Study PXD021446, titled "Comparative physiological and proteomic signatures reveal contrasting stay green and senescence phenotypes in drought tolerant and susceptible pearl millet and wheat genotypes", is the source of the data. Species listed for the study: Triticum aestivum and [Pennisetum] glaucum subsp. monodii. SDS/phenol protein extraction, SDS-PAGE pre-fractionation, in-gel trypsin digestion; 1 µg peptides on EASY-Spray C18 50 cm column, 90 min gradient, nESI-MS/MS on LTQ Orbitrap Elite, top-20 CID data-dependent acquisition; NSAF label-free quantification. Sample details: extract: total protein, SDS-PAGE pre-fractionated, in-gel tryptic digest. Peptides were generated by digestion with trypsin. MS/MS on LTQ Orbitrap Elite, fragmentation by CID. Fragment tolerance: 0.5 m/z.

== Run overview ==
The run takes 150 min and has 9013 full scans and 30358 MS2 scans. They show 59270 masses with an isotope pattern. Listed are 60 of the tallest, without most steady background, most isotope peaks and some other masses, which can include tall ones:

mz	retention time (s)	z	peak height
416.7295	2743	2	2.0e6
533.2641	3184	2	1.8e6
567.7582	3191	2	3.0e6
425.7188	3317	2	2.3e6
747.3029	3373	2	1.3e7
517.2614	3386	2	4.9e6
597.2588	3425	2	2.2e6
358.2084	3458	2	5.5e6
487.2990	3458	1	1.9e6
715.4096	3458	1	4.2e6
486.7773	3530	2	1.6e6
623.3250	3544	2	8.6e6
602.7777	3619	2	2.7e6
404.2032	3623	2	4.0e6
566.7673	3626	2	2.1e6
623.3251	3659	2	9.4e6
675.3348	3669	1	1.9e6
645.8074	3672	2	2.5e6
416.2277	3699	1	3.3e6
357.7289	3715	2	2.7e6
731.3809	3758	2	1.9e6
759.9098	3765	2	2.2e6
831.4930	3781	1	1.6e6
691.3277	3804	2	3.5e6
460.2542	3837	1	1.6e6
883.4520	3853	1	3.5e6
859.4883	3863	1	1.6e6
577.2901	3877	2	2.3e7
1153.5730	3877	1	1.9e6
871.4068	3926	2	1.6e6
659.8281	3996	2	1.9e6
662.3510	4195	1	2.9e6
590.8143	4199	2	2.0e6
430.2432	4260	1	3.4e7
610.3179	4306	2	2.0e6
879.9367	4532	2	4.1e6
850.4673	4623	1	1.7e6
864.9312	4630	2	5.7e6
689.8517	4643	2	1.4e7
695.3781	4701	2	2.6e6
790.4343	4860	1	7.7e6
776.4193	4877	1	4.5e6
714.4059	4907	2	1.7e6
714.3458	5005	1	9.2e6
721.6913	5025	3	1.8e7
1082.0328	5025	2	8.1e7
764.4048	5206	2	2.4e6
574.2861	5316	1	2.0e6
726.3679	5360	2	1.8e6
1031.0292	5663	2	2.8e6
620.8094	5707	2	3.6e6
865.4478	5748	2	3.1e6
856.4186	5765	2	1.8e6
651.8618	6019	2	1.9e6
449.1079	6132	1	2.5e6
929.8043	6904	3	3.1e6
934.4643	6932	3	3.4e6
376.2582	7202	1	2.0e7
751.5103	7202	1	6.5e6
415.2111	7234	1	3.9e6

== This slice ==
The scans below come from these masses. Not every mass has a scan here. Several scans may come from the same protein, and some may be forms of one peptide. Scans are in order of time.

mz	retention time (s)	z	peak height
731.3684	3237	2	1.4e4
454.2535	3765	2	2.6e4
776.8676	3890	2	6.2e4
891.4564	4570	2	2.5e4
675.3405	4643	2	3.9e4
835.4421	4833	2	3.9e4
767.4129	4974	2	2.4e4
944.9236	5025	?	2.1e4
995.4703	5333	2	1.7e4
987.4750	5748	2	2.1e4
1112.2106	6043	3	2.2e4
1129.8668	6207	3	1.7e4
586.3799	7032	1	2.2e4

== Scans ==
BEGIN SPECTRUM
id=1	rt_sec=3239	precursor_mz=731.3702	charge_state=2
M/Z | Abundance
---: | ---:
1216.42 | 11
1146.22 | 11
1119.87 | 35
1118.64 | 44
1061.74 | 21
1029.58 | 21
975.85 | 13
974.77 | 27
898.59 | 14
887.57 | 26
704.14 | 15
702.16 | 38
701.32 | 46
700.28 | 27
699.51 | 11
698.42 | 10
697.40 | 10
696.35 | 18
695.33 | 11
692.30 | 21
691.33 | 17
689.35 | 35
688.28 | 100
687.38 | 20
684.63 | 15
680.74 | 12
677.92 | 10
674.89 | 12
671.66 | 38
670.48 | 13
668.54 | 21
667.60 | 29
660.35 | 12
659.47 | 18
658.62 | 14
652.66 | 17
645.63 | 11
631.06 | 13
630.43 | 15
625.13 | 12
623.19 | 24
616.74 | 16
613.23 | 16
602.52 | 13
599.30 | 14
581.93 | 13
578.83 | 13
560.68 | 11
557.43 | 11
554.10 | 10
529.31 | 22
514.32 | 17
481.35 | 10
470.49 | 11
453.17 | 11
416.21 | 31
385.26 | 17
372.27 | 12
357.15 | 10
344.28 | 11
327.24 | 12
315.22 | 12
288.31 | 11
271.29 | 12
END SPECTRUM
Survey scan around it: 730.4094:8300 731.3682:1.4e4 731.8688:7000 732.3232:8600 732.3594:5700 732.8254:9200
Ion assignments: 416.21 y4, 529.31 y5, 658.62 y6, 887.57 y8, 974.77 y9, 1061.74 y10, 1118.64 y11, 631.06 y13++, 688.28 y14++, 344.28 b4, 1029.58 b11-NH3, 327.24 b4-NH3 or y3-H2O, 975.85 y9 iso1
Potential peptides:
#1 SNAAGSSTQEIAVAR	0.99

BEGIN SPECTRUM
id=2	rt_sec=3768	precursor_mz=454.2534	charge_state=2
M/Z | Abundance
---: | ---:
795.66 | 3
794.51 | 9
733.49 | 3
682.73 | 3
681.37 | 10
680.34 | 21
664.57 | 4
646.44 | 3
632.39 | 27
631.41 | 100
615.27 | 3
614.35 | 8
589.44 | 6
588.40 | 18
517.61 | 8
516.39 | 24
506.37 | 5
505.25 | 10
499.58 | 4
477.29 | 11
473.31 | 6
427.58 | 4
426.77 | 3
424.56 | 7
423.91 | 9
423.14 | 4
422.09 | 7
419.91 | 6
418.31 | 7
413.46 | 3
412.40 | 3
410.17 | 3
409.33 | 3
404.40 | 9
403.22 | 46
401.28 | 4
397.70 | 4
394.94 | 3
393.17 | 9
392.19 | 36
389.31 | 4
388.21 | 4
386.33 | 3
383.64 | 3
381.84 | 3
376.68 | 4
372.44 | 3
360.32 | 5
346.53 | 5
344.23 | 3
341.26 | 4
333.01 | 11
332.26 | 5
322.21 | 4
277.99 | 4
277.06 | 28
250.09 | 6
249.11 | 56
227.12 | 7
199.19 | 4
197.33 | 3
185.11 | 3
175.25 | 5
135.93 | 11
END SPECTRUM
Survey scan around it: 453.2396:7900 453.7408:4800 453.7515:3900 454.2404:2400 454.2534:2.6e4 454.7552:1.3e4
Ion assignments: 175.25 y1, 403.22 y3, 516.39 y4, 631.41 y5, 794.51 y6, 277.06 b2, 392.19 b3, 505.25 b4, 733.49 b6, 614.35 y5-NH3, 249.11 a2, 477.29 a4, 135.93 immonium Y, 393.17 b3 iso1, 404.40 y3 iso1, 615.27 y5-NH3 iso1, 632.39 y5 iso1, 795.66 y6 iso1
Potential peptides:
#1 LYDLGK[Carbamyl]R	0.90

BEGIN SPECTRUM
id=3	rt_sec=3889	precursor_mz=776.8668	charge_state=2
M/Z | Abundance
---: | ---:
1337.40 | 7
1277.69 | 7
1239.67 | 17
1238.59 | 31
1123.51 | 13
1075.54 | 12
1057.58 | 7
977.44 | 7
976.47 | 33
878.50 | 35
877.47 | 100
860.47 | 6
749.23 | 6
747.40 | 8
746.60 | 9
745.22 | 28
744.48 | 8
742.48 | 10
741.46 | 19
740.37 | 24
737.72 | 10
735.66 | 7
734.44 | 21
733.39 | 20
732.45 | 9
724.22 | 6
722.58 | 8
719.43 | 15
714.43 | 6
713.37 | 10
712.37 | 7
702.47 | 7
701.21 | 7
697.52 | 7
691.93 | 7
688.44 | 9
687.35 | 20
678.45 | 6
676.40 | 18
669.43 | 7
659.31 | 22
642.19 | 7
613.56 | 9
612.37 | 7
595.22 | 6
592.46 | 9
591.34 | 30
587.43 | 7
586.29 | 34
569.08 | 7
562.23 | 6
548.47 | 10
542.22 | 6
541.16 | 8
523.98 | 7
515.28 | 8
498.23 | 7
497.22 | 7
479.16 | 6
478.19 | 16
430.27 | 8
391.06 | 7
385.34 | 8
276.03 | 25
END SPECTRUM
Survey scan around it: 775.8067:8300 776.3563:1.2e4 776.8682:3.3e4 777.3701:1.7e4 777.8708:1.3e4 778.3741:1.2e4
Ion assignments: 478.19 y4, 591.34 y5, 719.43 y6, 877.47 y8, 976.47 y9, 1123.51 y10, 562.23 y10++, 1238.59 y11, 669.43 y12++, 430.27 b4, 676.40 b6, 1075.54 b10, 1277.69 b12, 860.47 y8-NH3, 659.31 b6-NH3, 1057.58 b10-H2O, 479.16 y4 iso1, 592.46 y5 iso1, 878.50 y8 iso1, 977.44 y9 iso1, 1239.67 y11 iso1
Potential peptides:
#1 TNVDM[Oxidation]VTGQLSDTR	0.99

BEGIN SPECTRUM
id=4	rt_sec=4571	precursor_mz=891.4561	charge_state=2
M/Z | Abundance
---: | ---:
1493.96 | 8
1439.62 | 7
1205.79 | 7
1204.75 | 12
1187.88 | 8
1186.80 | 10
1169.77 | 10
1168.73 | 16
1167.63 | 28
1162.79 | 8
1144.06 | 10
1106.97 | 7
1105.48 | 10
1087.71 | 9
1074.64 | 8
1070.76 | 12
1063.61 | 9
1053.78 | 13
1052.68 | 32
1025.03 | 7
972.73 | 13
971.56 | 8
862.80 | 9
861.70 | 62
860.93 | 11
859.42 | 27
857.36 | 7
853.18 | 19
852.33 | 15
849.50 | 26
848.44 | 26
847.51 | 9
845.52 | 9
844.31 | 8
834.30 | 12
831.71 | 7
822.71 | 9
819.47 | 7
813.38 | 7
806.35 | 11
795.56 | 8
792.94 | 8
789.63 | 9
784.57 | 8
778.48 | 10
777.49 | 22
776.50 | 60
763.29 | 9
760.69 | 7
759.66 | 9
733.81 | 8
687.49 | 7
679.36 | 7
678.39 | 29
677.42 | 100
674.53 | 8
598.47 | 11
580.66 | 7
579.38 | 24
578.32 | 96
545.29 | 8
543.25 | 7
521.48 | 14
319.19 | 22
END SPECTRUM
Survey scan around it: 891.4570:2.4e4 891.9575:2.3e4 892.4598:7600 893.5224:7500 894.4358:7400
Ion assignments: 319.19 y3, 578.32 y6, 677.42 y7, 776.50 y8, 1052.68 y10, 1167.63 y11, 784.57 y15++, 1204.75 b11, 598.47 b6-NH3, 1087.71 b10-H2O, 1186.80 b11-H2O, 579.38 y6 iso1, 678.39 y7 iso1, 777.49 y8 iso1, 1053.78 y10 iso1, 1168.73 y11 iso1, 1187.88 b11-H2O iso1, 1205.79 b11 iso1
Potential peptides:
#1 LTGATK[Carbamyl]DYLVVGSDSGR	0.80
#2 [Carbamyl]-LTGATKDYLVVGSDSGR	0.05
The doubt is over which residue is modified.

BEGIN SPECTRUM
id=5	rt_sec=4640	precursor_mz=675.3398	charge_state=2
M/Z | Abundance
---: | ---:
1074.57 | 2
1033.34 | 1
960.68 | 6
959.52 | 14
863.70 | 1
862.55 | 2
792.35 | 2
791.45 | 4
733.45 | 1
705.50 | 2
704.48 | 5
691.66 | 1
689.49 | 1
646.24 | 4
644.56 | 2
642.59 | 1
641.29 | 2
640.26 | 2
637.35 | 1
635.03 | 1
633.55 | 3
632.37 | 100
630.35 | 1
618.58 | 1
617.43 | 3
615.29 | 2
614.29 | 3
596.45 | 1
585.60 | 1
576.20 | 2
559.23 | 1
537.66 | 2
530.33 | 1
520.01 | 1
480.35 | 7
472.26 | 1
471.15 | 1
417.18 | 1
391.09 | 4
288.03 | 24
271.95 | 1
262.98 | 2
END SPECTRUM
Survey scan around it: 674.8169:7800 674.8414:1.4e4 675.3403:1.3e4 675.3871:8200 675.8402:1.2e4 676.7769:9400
Ion assignments: 288.03 y2, 617.43 y5, 704.48 y6, 791.45 y7, 862.55 y8, 959.52 y9, 480.35 y9++, 537.66 y10++, 391.09 b4, 646.24 b7, 618.58 y5 iso1, 705.50 y6 iso1, 792.35 y7 iso1, 863.70 y8 iso1, 960.68 y9 iso1
Potential peptides:
#1 AGFDPASSSLEIR	0.99

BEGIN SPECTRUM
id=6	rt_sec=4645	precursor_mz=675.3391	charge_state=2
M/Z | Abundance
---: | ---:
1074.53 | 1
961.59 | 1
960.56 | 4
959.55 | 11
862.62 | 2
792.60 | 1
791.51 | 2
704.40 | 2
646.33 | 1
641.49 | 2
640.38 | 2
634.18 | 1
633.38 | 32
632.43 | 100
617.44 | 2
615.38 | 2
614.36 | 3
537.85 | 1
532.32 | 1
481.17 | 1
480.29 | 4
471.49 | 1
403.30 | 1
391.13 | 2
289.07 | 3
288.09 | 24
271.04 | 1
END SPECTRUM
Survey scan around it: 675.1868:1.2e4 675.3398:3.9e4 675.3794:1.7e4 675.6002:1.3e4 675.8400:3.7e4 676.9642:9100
Same precursor as scan 5 and at about the same time. The peaks in common include scan 5's b4, b7, y2, y5, y6, y7, y9 and y9++.
Ion assignments: 288.09 y2, 617.44 y5, 704.40 y6, 791.51 y7, 959.55 y9, 480.29 y9++, 391.13 b4, 646.33 b7, 792.60 y7 iso1, 960.56 y9 iso1
Potential peptides:
#1 AGFDPASSSLEIR	0.99

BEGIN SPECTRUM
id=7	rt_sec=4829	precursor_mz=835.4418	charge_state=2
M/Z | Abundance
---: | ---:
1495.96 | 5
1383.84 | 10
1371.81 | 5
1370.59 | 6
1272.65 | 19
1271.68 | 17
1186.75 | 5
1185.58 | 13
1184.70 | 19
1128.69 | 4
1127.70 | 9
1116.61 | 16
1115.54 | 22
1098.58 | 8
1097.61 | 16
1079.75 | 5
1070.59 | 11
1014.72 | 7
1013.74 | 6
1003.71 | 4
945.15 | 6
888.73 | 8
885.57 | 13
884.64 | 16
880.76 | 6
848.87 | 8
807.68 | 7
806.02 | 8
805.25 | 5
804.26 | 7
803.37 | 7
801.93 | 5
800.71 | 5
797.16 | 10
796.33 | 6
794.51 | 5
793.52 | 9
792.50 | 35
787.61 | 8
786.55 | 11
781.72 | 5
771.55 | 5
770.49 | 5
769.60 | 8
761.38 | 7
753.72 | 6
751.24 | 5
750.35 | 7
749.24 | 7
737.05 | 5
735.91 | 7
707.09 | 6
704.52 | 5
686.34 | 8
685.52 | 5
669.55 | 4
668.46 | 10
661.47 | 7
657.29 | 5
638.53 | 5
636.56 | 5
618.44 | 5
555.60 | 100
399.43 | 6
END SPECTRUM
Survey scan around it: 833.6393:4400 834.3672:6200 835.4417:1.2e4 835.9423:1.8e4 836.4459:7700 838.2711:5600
Ion assignments: 555.60 y5, 668.46 y6, 769.60 y7, 884.64 y8, 1013.74 y9, 1070.59 y10, 1127.70 y11, 1184.70 y12, 1271.68 y13, 636.56 y13++, 399.43 b4, 657.29 b8, 786.55 b9, 1115.54 b12, 1495.96 b16, 1097.61 b12-H2O, 669.55 y6 iso1, 1098.58 b12-H2O iso1, 1116.61 b12 iso1, 1128.69 y11 iso1, 1185.58 y12 iso1
Potential peptides:
#1 AVEVSGGGEDTLPAVLR	0.99

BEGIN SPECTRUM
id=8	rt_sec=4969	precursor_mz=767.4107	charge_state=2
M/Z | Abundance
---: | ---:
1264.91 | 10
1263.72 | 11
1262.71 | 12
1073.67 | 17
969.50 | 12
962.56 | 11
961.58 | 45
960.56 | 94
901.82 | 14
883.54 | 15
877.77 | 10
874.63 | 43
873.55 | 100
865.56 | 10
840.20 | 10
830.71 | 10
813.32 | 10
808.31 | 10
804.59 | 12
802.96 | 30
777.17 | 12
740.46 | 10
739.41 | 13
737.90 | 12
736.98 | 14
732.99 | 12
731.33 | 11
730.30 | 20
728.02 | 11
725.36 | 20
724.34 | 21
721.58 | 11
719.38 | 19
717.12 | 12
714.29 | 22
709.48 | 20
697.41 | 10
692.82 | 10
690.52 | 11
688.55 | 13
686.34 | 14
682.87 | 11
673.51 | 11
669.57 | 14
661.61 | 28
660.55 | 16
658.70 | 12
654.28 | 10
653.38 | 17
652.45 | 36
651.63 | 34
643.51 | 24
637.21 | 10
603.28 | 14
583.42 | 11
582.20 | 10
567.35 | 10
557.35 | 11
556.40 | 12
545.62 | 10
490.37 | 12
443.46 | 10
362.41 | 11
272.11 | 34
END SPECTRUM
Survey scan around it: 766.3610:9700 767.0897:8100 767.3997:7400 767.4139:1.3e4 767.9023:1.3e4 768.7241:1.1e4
Ion assignments: 873.55 y9, 960.56 y10, 1073.67 y11, 652.45 y13-H2O++, 443.46 b4-H2O, 556.40 b5-H2O, 643.51 b6-H2O, 874.63 y9 iso1, 961.58 y10 iso1
Potential peptides:
#1 LVTFLSPDDTAGAVK	0.90

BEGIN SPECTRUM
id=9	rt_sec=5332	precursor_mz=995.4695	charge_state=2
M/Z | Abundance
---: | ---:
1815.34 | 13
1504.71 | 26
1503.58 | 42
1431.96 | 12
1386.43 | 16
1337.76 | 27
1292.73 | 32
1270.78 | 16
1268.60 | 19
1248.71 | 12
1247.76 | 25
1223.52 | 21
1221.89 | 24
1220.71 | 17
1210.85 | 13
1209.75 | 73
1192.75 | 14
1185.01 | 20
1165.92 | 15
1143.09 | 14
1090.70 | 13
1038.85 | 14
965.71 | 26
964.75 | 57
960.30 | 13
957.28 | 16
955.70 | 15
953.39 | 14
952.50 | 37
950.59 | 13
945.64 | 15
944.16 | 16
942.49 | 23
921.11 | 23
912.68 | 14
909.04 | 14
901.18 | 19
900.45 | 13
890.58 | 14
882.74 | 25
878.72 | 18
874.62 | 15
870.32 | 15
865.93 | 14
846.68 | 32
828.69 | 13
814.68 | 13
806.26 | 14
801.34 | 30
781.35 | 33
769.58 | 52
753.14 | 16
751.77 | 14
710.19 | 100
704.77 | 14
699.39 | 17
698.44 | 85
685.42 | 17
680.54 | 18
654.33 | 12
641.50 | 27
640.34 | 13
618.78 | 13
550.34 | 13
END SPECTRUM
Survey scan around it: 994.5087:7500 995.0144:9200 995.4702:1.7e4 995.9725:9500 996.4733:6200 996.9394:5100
Ion assignments: 641.50 y5, 698.44 y6, 769.58 y7, 882.74 y8, 1209.75 y11, 1337.76 y13, 901.18 y17++, 710.19 b6, 781.35 b7, 1292.73 b12, 680.54 y6-H2O, 1192.75 y11-NH3, 699.39 y6 iso1, 1210.85 y11 iso1
Potential peptides:
#1 [Acetyl]-M[Oxidation]NADYGAPTELAGPLQQR	0.99

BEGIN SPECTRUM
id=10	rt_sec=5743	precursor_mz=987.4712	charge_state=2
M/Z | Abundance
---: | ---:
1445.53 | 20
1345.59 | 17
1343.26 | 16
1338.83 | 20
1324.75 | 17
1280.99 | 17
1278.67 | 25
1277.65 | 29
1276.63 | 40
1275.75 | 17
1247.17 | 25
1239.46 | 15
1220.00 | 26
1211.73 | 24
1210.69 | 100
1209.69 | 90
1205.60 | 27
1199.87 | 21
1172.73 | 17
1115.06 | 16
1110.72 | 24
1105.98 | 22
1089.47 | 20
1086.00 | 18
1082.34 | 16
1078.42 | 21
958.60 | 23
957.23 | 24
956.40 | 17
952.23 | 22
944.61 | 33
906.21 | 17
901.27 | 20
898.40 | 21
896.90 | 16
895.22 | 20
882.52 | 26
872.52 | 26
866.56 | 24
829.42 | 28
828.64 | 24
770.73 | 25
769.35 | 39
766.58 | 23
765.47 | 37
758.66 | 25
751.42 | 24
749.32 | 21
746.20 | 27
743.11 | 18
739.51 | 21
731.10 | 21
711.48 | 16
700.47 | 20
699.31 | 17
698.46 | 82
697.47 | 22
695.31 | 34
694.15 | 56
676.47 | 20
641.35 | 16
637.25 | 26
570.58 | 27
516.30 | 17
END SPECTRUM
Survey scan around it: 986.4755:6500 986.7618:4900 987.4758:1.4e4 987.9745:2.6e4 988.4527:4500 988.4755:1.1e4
Relative to scan 9, the neutral mass is about 16.00 Da lighter. Recurring here: scan 9's y5, y6, y7, y8, y11 and y17++. Shifted by that mass: scan 9's b6 to 694.15, b7 to 765.47, b12 to 1276.63.
Ion assignments: 641.35 y5, 698.46 y6, 769.35 y7, 882.52 y8, 1209.69 y11, 901.27 y17++, 637.25 b5, 694.15 b6, 765.47 b7, 1205.60 b11, 1276.63 b12, 699.31 y6 iso1, 766.58 b7 iso1, 1277.65 b12 iso1
Potential peptides:
#1 [Acetyl]-MNADYGAPTELAGPLQQR	0.90

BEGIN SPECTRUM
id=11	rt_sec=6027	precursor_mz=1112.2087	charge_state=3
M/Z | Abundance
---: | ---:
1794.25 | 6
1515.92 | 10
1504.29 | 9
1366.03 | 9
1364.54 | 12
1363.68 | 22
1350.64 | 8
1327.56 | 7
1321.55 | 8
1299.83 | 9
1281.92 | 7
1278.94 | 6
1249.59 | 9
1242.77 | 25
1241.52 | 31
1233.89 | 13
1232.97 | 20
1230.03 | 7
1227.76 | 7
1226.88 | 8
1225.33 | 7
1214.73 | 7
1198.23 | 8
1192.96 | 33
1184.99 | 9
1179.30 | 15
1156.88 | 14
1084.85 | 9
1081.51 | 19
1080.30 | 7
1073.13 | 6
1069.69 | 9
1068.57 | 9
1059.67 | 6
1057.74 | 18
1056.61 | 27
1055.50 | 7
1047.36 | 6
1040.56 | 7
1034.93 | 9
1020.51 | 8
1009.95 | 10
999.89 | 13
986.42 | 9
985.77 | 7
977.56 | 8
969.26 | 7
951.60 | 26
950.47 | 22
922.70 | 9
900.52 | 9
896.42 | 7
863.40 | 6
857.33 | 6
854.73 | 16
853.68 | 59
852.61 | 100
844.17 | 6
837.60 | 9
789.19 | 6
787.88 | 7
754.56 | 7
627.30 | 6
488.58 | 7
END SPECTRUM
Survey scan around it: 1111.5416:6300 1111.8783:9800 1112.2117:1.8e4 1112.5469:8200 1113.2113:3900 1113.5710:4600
Ion assignments: 488.58 y4, 852.61 y8, 999.89 y9, 1056.61 y10, 1242.77 y12, 1299.83 y13, 1515.92 y15, 985.77 y19++, 837.60 b8, 950.47 b9, 1249.59 b12, 1363.68 b13, 1241.52 b24++, 900.52 b17-H2O++, 853.68 y8 iso1, 1057.74 y10 iso1, 1364.54 b13 iso1
Potential peptides:
#1 IDHVDISGLPMANPDLETDGGEGFPPAVEALR picked at isotope +2	0.55
#2 IDHVDISGLPMAN[Deamidated]PDLETDGGEGFPPAVEALR picked at isotope +1	0.35
Deamidation and a 13C precursor both add about 1 Da.

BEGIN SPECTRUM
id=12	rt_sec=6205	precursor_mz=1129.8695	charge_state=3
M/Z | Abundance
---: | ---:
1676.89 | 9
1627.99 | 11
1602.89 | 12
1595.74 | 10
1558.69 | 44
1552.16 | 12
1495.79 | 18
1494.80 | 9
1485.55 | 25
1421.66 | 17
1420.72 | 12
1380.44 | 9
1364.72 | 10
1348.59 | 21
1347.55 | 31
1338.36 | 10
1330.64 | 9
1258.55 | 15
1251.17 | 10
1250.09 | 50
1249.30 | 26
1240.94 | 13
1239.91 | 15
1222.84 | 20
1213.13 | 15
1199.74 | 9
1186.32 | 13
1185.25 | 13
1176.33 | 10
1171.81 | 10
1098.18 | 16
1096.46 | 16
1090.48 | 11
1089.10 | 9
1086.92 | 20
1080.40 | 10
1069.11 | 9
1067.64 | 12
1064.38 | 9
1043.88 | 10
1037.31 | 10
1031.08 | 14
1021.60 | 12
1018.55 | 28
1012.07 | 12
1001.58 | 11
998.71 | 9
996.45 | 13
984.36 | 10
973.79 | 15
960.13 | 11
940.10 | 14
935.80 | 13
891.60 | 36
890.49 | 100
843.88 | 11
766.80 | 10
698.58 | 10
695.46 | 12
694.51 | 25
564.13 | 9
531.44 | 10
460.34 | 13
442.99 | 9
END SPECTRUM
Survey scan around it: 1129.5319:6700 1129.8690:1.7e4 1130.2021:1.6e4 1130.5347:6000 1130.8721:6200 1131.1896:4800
Ion assignments: 694.51 y5, 890.49 y7, 1222.84 y10, 1064.38 y18++, 1676.89 b16, 1185.25 b22++, 1249.30 b23++, 1347.55 b25++, 1420.72 b26++, 1558.69 b28++, 1001.58 y8-NH3, 1250.09 y22-H2O++, 1176.33 b22-H2O++, 1338.36 b25-H2O++, 1018.55 y8 or b19++, 695.46 y5 iso1, 891.60 y7 iso1
Potential peptides:
#1 DIGRDVDVESSSATLMETEEGFQPVFFQPR picked at isotope +1	0.90

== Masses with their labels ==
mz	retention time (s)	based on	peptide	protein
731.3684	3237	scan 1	SNAAGSSTQEIAVAR	DNA damage-binding protein 1 (A0A3B6NMR0)
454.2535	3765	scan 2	LYDLGK[Carbamyl]R	DNA damage-binding protein 1 (A0A3B6NMR0)
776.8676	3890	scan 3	TNVDM[Oxidation]VTGQLSDTR	DNA damage-binding protein 1 (A0A3B6NMR0)
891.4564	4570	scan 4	LTGATK[Carbamyl]DYLVVGSDSGR (site uncertain)	DNA damage-binding protein 1 (A0A3B6NMR0)
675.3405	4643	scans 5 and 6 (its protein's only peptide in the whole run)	AGFDPASSSLEIR	pyridoxal kinase (A0A3B6MJZ5) (rests on one peptide)
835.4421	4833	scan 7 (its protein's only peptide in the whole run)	AVEVSGGGEDTLPAVLR	Uncharacterized protein (A0A3B6H1C1) (rests on one peptide)
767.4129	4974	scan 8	LVTFLSPDDTAGAVK	Pyrophosphate--fructose 6-phosphate 1-phosphotransferase subunit alpha (A0A3B6LFH5)
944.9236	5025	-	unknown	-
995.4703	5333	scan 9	[Acetyl]-M[Oxidation]NADYGAPTELAGPLQQR	a variant or close relative of Pyrophosphate--fructose 6-phosphate 1-phosphotransferase subunit alpha (A0A3B6LFH5)
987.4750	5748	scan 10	[Acetyl]-MNADYGAPTELAGPLQQR	a variant or close relative of Pyrophosphate--fructose 6-phosphate 1-phosphotransferase subunit alpha (A0A3B6LFH5)
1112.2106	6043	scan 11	IDHVDISGLPMANPDLETDGGEGFPPAVEALR picked at isotope +2 (uncertain)	NAD(P)H dehydrogenase (quinone) (A0A3B6EDL2)
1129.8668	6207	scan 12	DIGRDVDVESSSATLMETEEGFQPVFFQPR picked at isotope +1	DNA damage-binding protein 1 (A0A3B6NMR0)
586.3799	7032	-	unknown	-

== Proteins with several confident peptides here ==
- Scans 1, 2, 3, 4 and 12: 5 peptides of DNA damage-binding protein 1 (LOC123132158, A0A3B6NMR0, Triticum aestivum). These scans cover residues 30-44, 80-96, 370-399, 683-696 and 980-986 of its 1227 residues.
- Scans 8, 9 and 10: 2 peptides of Pyrophosphate--fructose 6-phosphate 1-phosphotransferase subunit alpha (LOC123110593, A0A3B6LFH5, Triticum aestivum) or of its close relatives.